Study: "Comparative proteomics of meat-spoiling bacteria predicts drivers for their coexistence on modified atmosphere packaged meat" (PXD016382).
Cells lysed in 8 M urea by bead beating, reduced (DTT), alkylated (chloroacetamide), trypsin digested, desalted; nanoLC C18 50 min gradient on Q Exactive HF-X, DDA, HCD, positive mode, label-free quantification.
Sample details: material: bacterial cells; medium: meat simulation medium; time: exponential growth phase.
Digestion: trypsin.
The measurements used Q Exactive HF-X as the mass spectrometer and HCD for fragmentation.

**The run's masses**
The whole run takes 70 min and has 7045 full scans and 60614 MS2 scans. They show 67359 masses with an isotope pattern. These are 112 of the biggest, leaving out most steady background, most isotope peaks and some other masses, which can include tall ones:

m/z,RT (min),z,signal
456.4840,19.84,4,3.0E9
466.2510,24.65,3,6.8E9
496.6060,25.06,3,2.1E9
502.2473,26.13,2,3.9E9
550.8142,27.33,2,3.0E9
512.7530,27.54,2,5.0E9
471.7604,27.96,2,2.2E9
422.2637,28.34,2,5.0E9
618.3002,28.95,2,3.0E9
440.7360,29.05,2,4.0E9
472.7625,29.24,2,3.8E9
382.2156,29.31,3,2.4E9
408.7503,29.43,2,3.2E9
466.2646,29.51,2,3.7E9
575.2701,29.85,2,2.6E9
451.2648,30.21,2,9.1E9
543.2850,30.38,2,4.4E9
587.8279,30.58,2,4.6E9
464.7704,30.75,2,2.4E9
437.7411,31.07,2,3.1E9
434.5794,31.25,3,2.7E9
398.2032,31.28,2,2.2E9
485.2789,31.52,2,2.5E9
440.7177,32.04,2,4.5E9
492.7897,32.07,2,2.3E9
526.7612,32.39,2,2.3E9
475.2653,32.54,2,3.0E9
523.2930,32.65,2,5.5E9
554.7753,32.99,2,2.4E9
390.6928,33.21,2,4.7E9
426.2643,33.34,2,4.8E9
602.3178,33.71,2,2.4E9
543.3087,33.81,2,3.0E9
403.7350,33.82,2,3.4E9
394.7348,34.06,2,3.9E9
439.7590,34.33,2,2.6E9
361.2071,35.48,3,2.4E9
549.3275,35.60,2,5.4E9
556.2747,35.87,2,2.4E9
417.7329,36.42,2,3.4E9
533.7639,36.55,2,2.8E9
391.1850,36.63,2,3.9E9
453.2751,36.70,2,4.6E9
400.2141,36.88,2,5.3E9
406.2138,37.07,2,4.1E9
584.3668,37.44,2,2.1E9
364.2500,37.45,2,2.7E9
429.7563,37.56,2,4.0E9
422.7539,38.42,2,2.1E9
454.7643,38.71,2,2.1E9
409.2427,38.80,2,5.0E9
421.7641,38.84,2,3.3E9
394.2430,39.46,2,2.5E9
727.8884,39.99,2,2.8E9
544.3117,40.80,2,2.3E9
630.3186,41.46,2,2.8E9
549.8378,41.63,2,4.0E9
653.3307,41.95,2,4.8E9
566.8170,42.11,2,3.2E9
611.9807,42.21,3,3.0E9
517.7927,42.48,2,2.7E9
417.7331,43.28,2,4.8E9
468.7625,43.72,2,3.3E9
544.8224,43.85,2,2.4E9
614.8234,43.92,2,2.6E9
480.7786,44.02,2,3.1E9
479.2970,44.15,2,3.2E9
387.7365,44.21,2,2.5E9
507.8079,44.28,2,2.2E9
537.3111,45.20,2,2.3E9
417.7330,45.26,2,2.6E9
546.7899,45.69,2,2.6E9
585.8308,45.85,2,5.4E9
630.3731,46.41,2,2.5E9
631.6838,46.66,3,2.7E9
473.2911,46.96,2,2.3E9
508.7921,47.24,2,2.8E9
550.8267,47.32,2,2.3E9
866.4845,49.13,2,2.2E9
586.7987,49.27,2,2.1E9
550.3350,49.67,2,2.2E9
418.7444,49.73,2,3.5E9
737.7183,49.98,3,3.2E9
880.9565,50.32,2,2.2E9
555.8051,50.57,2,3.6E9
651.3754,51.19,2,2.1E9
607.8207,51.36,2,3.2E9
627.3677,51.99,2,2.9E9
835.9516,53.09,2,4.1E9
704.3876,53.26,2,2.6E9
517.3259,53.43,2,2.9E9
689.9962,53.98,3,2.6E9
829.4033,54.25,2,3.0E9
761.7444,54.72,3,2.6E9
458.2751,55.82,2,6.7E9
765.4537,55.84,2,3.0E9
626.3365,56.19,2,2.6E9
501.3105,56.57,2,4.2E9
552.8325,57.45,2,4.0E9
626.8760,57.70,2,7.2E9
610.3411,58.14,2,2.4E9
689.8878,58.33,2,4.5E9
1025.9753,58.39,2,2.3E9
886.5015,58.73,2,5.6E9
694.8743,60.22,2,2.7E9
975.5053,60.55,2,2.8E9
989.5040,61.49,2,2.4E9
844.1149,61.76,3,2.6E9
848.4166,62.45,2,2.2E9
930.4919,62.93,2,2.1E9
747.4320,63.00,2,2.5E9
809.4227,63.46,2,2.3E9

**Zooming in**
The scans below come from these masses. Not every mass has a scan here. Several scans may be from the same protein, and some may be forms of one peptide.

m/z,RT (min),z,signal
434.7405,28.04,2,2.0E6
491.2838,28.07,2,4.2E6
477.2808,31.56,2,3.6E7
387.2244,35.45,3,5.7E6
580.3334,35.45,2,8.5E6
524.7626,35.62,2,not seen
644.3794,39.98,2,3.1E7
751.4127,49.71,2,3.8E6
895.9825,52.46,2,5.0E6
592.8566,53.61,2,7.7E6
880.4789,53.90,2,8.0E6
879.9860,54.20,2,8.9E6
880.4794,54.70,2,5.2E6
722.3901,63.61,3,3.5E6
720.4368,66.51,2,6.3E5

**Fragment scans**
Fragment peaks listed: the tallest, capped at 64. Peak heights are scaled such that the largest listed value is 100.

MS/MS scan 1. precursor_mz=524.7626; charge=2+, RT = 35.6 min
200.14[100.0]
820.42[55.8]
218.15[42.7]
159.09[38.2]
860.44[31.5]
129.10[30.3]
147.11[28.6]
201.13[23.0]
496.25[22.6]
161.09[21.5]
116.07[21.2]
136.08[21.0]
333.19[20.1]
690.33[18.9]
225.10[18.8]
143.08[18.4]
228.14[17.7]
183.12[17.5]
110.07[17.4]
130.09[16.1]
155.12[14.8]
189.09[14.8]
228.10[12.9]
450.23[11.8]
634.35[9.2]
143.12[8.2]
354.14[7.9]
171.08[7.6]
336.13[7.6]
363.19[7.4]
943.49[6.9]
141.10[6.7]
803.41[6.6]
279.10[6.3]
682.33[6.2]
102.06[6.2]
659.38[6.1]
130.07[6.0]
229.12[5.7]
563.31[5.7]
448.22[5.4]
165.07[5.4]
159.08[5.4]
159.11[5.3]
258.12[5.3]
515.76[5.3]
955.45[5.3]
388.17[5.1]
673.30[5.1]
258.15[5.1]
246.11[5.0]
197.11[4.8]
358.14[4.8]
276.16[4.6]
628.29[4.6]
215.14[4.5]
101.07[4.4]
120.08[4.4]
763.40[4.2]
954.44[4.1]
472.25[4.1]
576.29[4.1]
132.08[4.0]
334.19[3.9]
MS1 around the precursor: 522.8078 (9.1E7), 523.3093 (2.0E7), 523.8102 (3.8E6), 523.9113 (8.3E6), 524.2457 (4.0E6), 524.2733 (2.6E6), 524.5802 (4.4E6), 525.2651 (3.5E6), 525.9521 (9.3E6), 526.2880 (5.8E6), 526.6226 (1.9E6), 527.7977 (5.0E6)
Fragment annotation: 147.11 [y1+], 333.19 [y2+], 448.22 [y3+], 576.29 [y4+], 690.33 [y5+], 803.41 [y6+], 860.44 [y7+], 189.09 [b2+], 246.11 [b3+], 129.10 [y1-H2O+], 130.09 [y1-NH3+], 673.30 [y5-NH3+], 171.08 [b2-H2O+], 228.10 [b3-H2O+], 161.09 [a2+], 515.76 [parent-H2O++], 358.14 [int NQD], 101.07 [imm. Q], 159.09 [imm. W]
Peptide call: STGLNQDWK
ID confidence: 99%

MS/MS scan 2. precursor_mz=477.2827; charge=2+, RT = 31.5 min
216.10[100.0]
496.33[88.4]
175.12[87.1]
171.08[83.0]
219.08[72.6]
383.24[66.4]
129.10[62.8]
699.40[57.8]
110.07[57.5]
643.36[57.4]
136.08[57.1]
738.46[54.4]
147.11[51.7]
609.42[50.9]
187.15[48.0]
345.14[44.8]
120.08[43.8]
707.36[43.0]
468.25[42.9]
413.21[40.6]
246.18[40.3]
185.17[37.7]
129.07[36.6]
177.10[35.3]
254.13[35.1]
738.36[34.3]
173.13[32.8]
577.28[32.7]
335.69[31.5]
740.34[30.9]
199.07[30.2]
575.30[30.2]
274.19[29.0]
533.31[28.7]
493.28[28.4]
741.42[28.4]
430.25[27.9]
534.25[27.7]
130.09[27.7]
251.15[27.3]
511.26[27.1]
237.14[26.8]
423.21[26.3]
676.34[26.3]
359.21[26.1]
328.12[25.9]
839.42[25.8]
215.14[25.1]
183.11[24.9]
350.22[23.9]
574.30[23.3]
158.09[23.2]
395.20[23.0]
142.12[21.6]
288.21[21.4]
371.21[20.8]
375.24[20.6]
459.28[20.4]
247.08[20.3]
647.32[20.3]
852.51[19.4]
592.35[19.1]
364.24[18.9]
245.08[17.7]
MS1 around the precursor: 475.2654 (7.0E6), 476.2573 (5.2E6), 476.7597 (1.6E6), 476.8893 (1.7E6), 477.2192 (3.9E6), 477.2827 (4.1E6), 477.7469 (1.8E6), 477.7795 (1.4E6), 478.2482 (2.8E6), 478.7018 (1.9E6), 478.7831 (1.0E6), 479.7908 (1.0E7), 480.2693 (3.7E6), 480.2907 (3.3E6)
Fragment annotation: 147.11 [y1+], 246.18 [y2+], 383.24 [y3+], 496.33 [y4+], 609.42 [y5+], 738.46 [y6+], 852.51 [y7+], 216.10 [b2+], 345.14 [b3+], 129.10 [y1-H2O+], 130.09 [y1-NH3+], 199.07 [b2-NH3+], 328.12 [b3-NH3+], 364.24 [int IIH], 493.28 [int EIIH], 110.07 [imm. H]
Peptide call: TNEIIHVK
ID confidence: 99%
Apparently also in the isolation window: LTYM[Oxidation]APSR/2 at m/z 477.75, with 175.12 [y1+], 215.14 [b2+], 359.21 [y3+], 430.25 [y4+], 577.28 [y5+], 740.34 [y6+]

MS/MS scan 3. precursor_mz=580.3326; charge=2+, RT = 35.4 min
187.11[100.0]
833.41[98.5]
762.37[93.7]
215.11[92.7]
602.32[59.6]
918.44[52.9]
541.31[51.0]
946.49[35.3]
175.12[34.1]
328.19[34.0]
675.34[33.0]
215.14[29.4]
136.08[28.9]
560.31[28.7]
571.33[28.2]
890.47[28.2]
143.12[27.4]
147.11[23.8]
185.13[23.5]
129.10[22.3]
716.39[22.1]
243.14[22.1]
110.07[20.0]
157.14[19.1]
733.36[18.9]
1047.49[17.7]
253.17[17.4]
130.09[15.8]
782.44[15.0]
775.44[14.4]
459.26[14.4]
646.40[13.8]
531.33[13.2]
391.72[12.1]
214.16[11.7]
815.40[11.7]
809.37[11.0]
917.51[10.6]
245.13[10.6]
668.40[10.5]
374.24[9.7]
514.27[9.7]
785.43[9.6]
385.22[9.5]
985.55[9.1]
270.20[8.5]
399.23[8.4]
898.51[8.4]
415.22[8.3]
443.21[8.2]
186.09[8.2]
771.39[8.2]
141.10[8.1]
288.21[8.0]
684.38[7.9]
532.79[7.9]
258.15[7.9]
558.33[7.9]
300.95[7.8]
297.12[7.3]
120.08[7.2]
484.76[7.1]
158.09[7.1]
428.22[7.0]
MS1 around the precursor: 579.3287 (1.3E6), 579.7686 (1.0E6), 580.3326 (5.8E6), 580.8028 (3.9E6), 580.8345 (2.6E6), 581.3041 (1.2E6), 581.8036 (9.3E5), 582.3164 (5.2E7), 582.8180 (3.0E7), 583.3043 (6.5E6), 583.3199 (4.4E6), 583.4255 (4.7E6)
Fragment annotation: 175.12 [y1+], 646.40 [y6+], 775.44 [y7+], 890.47 [y8+], 270.20 [b2+], 385.22 [b3+], 514.27 [b4+], 684.38 [b6+], 785.43 [b7+], 898.51 [b8+], 985.55 [b9+], 158.09 [y1-NH3+], 245.13 [y2-NH3+], 459.26 [y4-NH3+], 253.17 [b2-NH3+], 484.76 [b9-NH3++], 571.33 [parent-H2O++]
Peptide call: LRDEGITLSR
ID confidence: 99%

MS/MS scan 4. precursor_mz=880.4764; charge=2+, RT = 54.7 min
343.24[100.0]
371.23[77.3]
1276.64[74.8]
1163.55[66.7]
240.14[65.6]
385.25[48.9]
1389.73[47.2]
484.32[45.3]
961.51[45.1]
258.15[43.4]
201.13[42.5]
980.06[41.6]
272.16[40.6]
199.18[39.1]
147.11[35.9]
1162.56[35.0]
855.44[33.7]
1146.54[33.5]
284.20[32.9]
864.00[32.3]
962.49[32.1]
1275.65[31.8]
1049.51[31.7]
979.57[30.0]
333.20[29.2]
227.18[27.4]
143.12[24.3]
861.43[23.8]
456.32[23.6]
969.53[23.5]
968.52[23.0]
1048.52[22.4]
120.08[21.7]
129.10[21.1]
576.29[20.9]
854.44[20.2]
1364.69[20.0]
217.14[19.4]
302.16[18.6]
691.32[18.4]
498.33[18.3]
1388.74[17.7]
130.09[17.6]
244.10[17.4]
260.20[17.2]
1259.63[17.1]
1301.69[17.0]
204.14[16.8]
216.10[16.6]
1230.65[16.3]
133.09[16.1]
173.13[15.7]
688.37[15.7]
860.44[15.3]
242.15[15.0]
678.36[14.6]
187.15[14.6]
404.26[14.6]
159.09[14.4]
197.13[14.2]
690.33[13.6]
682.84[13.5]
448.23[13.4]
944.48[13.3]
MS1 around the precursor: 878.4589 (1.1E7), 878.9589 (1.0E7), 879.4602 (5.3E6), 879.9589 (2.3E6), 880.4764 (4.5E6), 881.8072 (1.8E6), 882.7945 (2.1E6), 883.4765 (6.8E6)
Against scan 1, the neutral mass is about 711.43 Da heavier. Recurring here: scan 1's y1+, y2+, y3+ and y4+.
Fragment annotation: 147.11 [y1+], 333.20 [y2+], 448.23 [y3+], 576.29 [y4+], 691.32 [y5+], 861.43 [y7+], 1049.51 [y9+], 1163.55 [y10+], 1276.64 [y11+], 1389.73 [y12+], 201.13 [b2+], 258.15 [b3+], 371.23 [b4+], 484.32 [b5+], 129.10 [y1-H2O+], 130.09 [y1-NH3+], 1259.63 [y11-NH3+], 240.14 [b3-H2O+], 173.13 [a2+], 343.24 [a4+], 456.32 [a5+], 272.16 [int TGI], 284.20 [int GII], 385.25 [int TGII], 159.09 [imm. W]
Peptide call: VTGIILNSTGLN[Deamidated]QDWK
ID confidence: 65%
Other possibilities: VTGIILN[Deamidated]STGLNQDWK - 25%
Localization is not certain.

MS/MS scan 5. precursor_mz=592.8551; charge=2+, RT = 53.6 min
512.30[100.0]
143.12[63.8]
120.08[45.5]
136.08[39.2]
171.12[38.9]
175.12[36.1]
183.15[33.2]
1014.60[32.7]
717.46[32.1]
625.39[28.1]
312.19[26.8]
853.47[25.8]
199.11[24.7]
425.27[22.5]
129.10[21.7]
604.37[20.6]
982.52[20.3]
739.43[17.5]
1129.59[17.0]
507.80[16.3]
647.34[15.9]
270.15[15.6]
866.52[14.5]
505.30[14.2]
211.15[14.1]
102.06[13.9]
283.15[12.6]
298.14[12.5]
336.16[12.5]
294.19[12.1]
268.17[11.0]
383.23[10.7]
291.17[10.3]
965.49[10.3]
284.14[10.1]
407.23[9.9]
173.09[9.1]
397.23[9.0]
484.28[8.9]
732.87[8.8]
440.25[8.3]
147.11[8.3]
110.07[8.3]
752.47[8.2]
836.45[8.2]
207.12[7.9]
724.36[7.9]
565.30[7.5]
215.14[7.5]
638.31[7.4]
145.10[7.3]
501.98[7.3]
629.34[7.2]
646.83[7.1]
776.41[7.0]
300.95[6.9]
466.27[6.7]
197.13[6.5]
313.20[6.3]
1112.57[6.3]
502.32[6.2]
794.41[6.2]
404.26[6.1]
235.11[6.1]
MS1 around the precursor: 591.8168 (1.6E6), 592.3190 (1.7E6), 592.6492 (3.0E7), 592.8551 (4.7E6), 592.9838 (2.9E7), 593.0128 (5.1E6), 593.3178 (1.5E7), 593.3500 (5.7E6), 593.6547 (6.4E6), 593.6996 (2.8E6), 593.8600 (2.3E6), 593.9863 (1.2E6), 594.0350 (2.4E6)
Fragment annotation: no ion series assigned
Peptide call: unknown

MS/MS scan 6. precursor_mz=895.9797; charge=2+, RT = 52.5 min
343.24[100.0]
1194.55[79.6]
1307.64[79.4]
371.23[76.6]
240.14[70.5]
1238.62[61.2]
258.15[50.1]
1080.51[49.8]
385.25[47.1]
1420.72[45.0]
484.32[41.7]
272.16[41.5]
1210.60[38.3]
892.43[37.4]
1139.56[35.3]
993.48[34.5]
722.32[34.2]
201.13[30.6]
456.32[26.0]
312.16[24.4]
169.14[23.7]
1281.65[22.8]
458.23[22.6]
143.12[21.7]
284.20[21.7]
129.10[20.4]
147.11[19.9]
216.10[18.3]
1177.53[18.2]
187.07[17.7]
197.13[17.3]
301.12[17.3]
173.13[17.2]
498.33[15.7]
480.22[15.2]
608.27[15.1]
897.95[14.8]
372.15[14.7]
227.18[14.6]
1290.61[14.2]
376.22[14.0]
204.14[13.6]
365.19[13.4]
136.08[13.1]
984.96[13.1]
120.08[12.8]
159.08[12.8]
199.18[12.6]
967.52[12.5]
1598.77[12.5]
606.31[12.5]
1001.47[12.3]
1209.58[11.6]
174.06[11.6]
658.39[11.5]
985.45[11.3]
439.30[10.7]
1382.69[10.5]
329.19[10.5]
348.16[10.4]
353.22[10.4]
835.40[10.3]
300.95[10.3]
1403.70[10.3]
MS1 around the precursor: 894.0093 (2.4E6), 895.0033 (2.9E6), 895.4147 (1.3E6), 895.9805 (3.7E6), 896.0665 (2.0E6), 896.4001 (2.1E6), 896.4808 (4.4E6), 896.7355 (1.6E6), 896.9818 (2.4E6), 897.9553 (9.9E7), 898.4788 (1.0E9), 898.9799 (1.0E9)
Fragment annotation: 147.11 [y1+], 365.19 [y2+], 480.22 [y3+], 608.27 [y4+], 722.32 [y5+], 835.40 [y6+], 892.43 [y7+], 993.48 [y8+], 1080.51 [y9+], 1194.55 [y10+], 1307.64 [y11+], 1420.72 [y12+], 201.13 [b2+], 258.15 [b3+], 371.23 [b4+], 484.32 [b5+], 129.10 [y1-H2O+], 348.16 [y2-NH3+], 1177.53 [y10-NH3+], 1290.61 [y11-NH3+], 1403.70 [y12-NH3+], 240.14 [b3-H2O+], 353.22 [b4-H2O+], 173.13 [a2+], 343.24 [a4+], 456.32 [a5+], 159.08 [int TG], 199.18 [int II-CO], 227.18 [int II], 272.16 [int TGI], 284.20 [int GII], 385.25 [int TGII]
Peptide call: VTGIILNSTGLNQDW[Dioxidation]K
ID confidence: 90%

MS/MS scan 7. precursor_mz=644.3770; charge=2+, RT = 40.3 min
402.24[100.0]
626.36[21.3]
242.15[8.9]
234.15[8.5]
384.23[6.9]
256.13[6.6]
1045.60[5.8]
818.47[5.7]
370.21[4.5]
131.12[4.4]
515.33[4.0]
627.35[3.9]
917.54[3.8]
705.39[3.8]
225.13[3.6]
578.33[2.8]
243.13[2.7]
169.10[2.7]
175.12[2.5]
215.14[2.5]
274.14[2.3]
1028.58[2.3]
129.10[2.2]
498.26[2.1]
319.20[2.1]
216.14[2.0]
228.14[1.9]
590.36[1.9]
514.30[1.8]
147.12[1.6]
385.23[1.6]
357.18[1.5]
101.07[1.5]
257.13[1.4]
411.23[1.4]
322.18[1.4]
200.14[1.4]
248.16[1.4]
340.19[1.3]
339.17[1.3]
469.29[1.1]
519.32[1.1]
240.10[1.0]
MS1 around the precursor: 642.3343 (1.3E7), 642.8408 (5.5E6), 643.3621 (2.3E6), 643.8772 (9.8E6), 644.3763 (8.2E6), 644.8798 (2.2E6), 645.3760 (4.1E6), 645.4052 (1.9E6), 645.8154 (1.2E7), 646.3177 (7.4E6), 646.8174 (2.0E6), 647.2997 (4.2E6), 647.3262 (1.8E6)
Fragment annotation: no ion series assigned
Peptide call: unassigned

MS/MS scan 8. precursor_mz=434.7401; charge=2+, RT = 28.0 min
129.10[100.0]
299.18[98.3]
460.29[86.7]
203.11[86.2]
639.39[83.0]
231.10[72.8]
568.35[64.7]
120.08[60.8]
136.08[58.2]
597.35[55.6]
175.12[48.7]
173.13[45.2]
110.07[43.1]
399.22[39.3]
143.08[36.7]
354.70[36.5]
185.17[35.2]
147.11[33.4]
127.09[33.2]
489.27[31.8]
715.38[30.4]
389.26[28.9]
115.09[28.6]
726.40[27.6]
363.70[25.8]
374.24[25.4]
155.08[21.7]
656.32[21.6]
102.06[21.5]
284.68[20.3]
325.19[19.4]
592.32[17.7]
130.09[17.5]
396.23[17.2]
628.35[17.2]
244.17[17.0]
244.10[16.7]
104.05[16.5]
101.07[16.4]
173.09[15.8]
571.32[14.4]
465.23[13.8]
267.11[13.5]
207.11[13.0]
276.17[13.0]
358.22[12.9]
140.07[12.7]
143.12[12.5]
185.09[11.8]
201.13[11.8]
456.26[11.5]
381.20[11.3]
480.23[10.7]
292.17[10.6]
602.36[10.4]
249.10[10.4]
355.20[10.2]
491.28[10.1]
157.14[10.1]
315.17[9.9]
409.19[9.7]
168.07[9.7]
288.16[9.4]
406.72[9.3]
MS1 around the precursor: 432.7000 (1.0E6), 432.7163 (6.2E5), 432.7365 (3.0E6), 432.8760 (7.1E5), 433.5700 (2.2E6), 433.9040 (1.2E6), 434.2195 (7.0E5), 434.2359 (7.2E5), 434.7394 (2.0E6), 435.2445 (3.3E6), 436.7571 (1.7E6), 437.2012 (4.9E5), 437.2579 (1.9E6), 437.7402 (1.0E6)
Fragment annotation: 175.12 [y1+], 276.17 [y2+], 389.26 [y3+], 460.29 [y4+], 597.35 [y5+], 299.18 [y5++], 726.40 [y6+], 363.70 [y6++], 399.22 [y7++], 143.08 [b2+], 409.19 [b4+], 480.23 [b5+], 354.70 [y6-H2O++], 288.16 [b6-H2O++], 115.09 [a2+], 381.20 [a4+], 102.06 [imm. E], 110.07 [imm. H]
Peptide call: AAEHALTR
ID confidence: 99%

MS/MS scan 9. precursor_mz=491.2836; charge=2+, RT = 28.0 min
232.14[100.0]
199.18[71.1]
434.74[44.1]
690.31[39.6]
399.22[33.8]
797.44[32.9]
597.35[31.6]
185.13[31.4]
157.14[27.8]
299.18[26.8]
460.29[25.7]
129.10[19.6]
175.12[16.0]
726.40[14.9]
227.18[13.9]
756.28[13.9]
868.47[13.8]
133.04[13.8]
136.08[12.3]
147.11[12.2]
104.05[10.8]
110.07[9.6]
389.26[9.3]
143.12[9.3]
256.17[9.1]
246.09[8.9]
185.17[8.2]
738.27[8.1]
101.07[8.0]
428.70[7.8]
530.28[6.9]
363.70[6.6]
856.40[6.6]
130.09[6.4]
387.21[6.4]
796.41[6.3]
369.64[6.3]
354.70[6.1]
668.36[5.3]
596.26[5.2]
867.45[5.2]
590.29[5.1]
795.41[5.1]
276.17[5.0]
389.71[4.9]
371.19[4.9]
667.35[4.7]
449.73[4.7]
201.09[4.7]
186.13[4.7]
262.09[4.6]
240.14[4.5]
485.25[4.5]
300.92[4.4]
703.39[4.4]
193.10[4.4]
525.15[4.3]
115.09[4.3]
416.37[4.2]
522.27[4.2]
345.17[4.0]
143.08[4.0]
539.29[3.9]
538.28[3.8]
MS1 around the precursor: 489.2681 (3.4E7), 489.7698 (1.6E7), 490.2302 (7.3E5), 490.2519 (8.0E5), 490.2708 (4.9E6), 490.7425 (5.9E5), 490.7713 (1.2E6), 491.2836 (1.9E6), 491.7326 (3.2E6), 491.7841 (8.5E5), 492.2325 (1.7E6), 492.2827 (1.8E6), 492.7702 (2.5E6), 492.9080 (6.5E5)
Against scan 8, this peptide measures about 113.09 Da heavier. The two peak together, so the shorter may have broken off the longer in the ion source. The peaks in common include scan 8's y2+, y3+, y4+, y5+, y5++, y6+, y6++ and y7++. Shifted by that mass: that scan's b2+ to 256.17 (b3+ here), b4+ to 522.27 (b5+ here).
Fragment annotation: 175.12 [y1+], 276.17 [y2+], 389.26 [y3+], 460.29 [y4+], 597.35 [y5+], 299.18 [y5++], 726.40 [y6+], 363.70 [y6++], 797.44 [y7+], 399.22 [y7++], 868.47 [y8+], 434.74 [y8++], 185.13 [b2+], 256.17 [b3+], 522.27 [b5+], 354.70 [y6-H2O++], 157.14 [a2+], 115.09 [int AA-CO], 143.08 [int AA], 201.09 [int AE], 110.07 [imm. H]
Peptide call: LAAEHALTR
ID confidence: 99%

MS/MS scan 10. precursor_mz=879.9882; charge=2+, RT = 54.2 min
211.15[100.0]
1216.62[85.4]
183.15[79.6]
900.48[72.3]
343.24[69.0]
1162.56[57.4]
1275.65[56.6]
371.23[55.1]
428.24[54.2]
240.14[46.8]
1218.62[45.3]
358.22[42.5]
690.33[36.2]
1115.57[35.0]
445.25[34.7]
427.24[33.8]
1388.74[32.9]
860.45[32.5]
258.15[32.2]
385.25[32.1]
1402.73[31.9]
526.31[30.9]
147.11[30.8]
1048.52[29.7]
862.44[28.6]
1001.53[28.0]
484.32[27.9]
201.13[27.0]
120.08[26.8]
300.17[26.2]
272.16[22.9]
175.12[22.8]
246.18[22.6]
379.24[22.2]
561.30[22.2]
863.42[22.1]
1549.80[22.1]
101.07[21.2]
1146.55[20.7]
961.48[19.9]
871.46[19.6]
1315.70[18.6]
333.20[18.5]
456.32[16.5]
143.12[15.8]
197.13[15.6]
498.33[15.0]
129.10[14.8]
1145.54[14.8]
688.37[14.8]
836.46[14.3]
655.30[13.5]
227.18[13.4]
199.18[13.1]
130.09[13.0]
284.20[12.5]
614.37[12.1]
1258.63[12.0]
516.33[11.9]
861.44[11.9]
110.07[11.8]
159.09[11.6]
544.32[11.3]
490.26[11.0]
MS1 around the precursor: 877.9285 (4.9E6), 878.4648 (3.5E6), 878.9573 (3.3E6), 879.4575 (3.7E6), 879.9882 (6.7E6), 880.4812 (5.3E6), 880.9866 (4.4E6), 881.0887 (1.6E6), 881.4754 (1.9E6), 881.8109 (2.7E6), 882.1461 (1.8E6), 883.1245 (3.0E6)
Relative to scan 6, this peptide measures about 31.98 Da lighter. The peaks in common include scan 6's b2+, b3+, b4+, b5+ and y1+. Shifted by that mass: scan 6's y2+ to 333.20, y5+ to 690.33, y8+ to 961.48, y9+ to 1048.52, y10+ to 1162.56.
Fragment annotation: 147.11 [y1+], 333.20 [y2+], 690.33 [y5+], 961.48 [y8+], 1048.52 [y9+], 1162.56 [y10+], 1275.65 [y11+], 1388.74 [y12+], 201.13 [b2+], 258.15 [b3+], 371.23 [b4+], 484.32 [b5+], 129.10 [y1-H2O+], 130.09 [y1-NH3+], 1145.54 [y10-NH3+], 1258.63 [y11-NH3+], 240.14 [b3-H2O+], 343.24 [a4+], 456.32 [a5+], 871.46 [parent-NH3++], 284.20 [int GII], 385.25 [int TGII], 101.07 [imm. Q], 159.09 [imm. W], 1146.55 [y10-NH3+ iso1]
Peptide call: VTGIILNSTGLNQDWK
ID confidence: 99%

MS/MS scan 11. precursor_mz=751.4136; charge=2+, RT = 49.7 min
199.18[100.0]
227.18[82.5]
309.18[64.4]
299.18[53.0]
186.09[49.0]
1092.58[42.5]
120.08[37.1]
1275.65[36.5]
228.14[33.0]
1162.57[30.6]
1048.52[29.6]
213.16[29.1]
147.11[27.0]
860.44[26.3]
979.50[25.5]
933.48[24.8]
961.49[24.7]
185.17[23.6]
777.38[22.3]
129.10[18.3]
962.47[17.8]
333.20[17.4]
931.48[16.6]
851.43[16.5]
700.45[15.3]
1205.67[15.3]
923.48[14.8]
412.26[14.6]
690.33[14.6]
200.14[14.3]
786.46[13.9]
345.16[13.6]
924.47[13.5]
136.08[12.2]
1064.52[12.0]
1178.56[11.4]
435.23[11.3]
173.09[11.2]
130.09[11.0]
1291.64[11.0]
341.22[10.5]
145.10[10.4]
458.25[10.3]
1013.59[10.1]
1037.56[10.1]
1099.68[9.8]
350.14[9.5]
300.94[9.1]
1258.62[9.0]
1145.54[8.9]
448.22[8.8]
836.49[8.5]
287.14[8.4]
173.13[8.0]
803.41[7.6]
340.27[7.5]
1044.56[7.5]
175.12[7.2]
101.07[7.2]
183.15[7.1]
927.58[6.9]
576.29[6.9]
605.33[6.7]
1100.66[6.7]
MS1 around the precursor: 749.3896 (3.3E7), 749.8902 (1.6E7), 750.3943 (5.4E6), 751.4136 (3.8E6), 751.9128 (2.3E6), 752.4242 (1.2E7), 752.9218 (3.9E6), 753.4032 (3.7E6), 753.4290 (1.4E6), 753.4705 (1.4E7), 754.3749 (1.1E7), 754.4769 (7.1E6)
Compared with scan 10, this peptide measures about 257.15 Da lighter. Shared peaks include scan 10's y1+, y2+, y5+, y8+, y9+, y10+ and y11+.
Fragment annotation: 147.11 [y1+], 333.20 [y2+], 448.22 [y3+], 576.29 [y4+], 690.33 [y5+], 803.41 [y6+], 860.44 [y7+], 961.49 [y8+], 1048.52 [y9+], 1162.57 [y10+], 1275.65 [y11+], 227.18 [b2+], 340.27 [b3+], 129.10 [y1-H2O+], 130.09 [y1-NH3+], 1145.54 [y10-NH3+], 1258.62 [y11-NH3+], 199.18 [a2+], 341.22 [int ILN], 101.07 [imm. Q]
Peptide call: IILNSTGLNQDWK
ID confidence: 99%

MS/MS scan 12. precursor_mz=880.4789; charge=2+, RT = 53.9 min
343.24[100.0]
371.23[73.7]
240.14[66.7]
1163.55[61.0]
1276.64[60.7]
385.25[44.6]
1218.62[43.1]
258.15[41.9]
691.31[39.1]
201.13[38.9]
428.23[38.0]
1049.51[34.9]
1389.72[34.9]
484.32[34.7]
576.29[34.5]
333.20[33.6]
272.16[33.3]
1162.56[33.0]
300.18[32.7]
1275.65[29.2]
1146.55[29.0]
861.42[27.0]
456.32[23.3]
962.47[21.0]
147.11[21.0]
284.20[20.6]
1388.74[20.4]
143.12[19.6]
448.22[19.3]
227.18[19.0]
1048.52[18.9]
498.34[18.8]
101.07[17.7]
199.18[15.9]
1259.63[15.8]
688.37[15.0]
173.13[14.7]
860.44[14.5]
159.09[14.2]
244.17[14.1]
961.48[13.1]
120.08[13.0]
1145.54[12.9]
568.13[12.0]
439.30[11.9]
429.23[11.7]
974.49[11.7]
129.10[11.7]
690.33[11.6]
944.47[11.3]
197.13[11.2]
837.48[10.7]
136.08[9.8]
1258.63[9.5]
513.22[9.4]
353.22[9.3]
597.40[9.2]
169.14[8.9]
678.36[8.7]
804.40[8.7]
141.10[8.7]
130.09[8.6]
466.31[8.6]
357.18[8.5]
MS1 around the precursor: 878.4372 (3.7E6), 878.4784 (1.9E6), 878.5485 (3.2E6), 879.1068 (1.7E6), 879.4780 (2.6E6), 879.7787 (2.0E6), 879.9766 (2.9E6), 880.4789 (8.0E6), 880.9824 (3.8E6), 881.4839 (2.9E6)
Against scan 10, this peptide measures about 0.98 Da heavier. Recurring here: scan 10's b2+, b3+, b4+, b5+, y1+ and y2+. Moved by the same mass: that scan's y5+ to 691.31, y8+ to 962.47, y9+ to 1049.51, y10+ to 1163.55, y11+ to 1276.64.
Fragment annotation: 147.11 [y1+], 333.20 [y2+], 448.22 [y3+], 576.29 [y4+], 691.31 [y5+], 804.40 [y6+], 861.42 [y7+], 962.47 [y8+], 1049.51 [y9+], 1163.55 [y10+], 1276.64 [y11+], 1389.72 [y12+], 201.13 [b2+], 258.15 [b3+], 371.23 [b4+], 484.32 [b5+], 597.40 [b6+], 129.10 [y1-H2O+], 130.09 [y1-NH3+], 1145.54 [y10-H2O+], 1258.63 [y11-H2O+], 240.14 [b3-H2O+], 353.22 [b4-H2O+], 466.31 [b5-H2O+], 173.13 [a2+], 343.24 [a4+], 456.32 [a5+], 199.18 [int II-CO], 227.18 [int II], 284.20 [int GII], 357.18 [int LN[Deamidated]Q], 385.25 [int TGII], 101.07 [imm. Q], 159.09 [imm. W]
Peptide call: VTGIILNSTGLN[Deamidated]QDWK
ID confidence: 80%
Other possibilities: VTGIILN[Deamidated]STGLNQDWK - 15%
Localization is not certain.

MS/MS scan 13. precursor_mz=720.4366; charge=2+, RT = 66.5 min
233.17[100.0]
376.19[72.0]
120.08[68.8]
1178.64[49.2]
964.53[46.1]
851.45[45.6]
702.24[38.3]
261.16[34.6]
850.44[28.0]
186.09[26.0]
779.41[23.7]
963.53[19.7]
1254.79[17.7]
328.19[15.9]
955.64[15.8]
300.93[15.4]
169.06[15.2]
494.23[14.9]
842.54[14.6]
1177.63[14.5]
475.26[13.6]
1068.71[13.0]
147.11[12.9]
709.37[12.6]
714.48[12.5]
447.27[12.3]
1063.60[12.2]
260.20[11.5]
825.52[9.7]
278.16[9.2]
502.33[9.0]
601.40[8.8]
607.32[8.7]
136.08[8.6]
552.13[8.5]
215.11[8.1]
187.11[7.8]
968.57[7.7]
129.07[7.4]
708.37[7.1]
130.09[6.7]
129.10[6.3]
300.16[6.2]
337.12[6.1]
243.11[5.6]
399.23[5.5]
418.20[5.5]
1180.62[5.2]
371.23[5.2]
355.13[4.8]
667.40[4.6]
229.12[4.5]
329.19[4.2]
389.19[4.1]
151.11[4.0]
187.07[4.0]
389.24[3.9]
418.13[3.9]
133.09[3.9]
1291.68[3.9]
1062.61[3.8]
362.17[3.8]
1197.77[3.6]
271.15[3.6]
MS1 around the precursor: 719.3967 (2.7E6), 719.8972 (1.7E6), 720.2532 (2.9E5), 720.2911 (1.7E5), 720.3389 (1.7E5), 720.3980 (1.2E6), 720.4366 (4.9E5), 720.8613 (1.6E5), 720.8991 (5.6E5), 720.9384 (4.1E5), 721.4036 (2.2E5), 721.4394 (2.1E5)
Fragment annotation: 147.11 [y1+], 260.20 [y2+], 389.24 [y3+], 502.33 [y4+], 601.40 [y5+], 714.48 [y6+], 842.54 [y7+], 955.64 [y8+], 1068.71 [y9+], 1197.77 [y10+], 1254.79 [y11+], 186.09 [b2+], 243.11 [b3+], 129.10 [y1-H2O+], 130.09 [y1-NH3+], 371.23 [y3-H2O+], 825.52 [y7-NH3+], 169.06 [b2-NH3+], 355.13 [b4-NH3+], 708.37 [b7-H2O+], 709.37 [b7-NH3+], 300.16 [int GEL]
Peptide call: GQGELLQLVLELK
ID confidence: 99%

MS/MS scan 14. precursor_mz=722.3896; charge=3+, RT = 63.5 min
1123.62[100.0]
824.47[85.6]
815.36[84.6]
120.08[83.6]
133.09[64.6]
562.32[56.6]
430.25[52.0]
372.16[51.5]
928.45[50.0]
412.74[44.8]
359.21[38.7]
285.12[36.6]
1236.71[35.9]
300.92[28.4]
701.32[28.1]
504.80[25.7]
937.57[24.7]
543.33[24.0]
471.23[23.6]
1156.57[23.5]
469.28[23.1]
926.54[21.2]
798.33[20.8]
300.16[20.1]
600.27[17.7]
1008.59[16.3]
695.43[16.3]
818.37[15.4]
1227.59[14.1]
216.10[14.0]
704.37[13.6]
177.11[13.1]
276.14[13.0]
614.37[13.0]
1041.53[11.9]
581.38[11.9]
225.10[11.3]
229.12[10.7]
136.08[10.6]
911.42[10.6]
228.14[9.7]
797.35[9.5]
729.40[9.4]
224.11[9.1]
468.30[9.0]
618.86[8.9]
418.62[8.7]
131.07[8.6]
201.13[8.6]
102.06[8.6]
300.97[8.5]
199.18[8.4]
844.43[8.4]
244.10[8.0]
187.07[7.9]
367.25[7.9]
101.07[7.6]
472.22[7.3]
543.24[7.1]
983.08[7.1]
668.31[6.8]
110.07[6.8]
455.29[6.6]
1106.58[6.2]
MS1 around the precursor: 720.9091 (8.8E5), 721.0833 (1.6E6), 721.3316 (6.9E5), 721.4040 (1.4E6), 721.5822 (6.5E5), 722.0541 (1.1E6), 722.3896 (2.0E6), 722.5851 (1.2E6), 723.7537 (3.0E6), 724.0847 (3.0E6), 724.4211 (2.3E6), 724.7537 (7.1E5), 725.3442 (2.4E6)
Fragment annotation: 285.12 [y2+], 372.16 [y3+], 471.23 [y4+], 600.27 [y5+], 701.32 [y6+], 815.36 [y7+], 928.45 [y8+], 1041.53 [y9+], 1156.57 [y10+], 1227.59 [y11+], 367.25 [b3+], 468.30 [b4+], 581.38 [b5+], 695.43 [b6+], 824.47 [b7+], 412.74 [b7++], 469.28 [b8++], 1008.59 [b9+], 504.80 [b9++], 1123.62 [b10+], 562.32 [b10++], 1236.71 [b11+], 618.86 [b11++], 797.35 [y7-H2O+], 798.33 [y7-NH3+], 911.42 [y8-NH3+], 187.07 [int AD], 201.13 [int DL-CO], 216.10 [int NT], 225.10 [int SH], 228.14 [int LN], 229.12 [int DL], 244.10 [int NE], 300.16 [int LAD], 102.06 [imm. E], 110.07 [imm. H]
Peptide call: RPLTLNELADLINTEVSHE isolated at M+1
ID confidence: 99%

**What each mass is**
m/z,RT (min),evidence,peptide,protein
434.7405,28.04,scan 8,AAEHALTR,Energy-coupling factor transporter ATP-binding protein EcfA2 (A0A9Q3SXX6)
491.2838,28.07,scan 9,LAAEHALTR,Energy-coupling factor transporter ATP-binding protein EcfA2 (A0A9Q3SXX6)
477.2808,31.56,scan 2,TNEIIHVK,Thiamine diphosphokinase (A0A9Q3SZT9)
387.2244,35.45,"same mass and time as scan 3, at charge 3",LRDEGITLSR,Energy-coupling factor transporter ATP-binding protein EcfA2 (A0A9Q3SXX6)
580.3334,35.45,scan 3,LRDEGITLSR,Energy-coupling factor transporter ATP-binding protein EcfA2 (A0A9Q3SXX6)
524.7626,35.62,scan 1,STGLNQDWK,"Oligopeptide ABC transporter, periplasmic oligopeptide-binding protein OppA (TC 3.A.1.5.1) (A0A9Q3SX55)"
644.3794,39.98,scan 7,no label,-
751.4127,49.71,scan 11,IILNSTGLNQDWK,"Oligopeptide ABC transporter, periplasmic oligopeptide-binding protein OppA (TC 3.A.1.5.1) (A0A9Q3SX55)"
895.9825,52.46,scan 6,VTGIILNSTGLNQDW[Dioxidation]K,"Oligopeptide ABC transporter, periplasmic oligopeptide-binding protein OppA (TC 3.A.1.5.1) (A0A9Q3SX55)"
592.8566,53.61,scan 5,no label,-
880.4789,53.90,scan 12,VTGIILNSTGLN[Deamidated]QDWK (site uncertain),"Oligopeptide ABC transporter, periplasmic oligopeptide-binding protein OppA (TC 3.A.1.5.1) (A0A9Q3SX55)"
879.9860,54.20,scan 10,VTGIILNSTGLNQDWK,"Oligopeptide ABC transporter, periplasmic oligopeptide-binding protein OppA (TC 3.A.1.5.1) (A0A9Q3SX55)"
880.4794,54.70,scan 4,VTGIILNSTGLN[Deamidated]QDWK (site uncertain),"Oligopeptide ABC transporter, periplasmic oligopeptide-binding protein OppA (TC 3.A.1.5.1) (A0A9Q3SX55)"
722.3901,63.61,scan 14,RPLTLNELADLINTEVSHE isolated at M+1,Energy-coupling factor transporter ATP-binding protein EcfA2 (A0A9Q3SXX6)
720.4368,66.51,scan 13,GQGELLQLVLELK,Energy-coupling factor transporter ATP-binding protein EcfA2 (A0A9Q3SXX6)

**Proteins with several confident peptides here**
- Scans 1, 4, 6, 10, 11 and 12: 3 peptides of Oligopeptide ABC transporter, periplasmic oligopeptide-binding protein OppA (TC 3.A.1.5.1) (C122C_1639, A0A9Q3SX55). These scans cover residues 525-540 of its 545 residues.
- Scans 3, 8, 9, 13 and 14: 5 peptides of Energy-coupling factor transporter ATP-binding protein EcfA2 (C122C_0223, A0A9Q3SXX6). These scans cover residues 123-131, 180-192 and 257-285 of its 285 residues.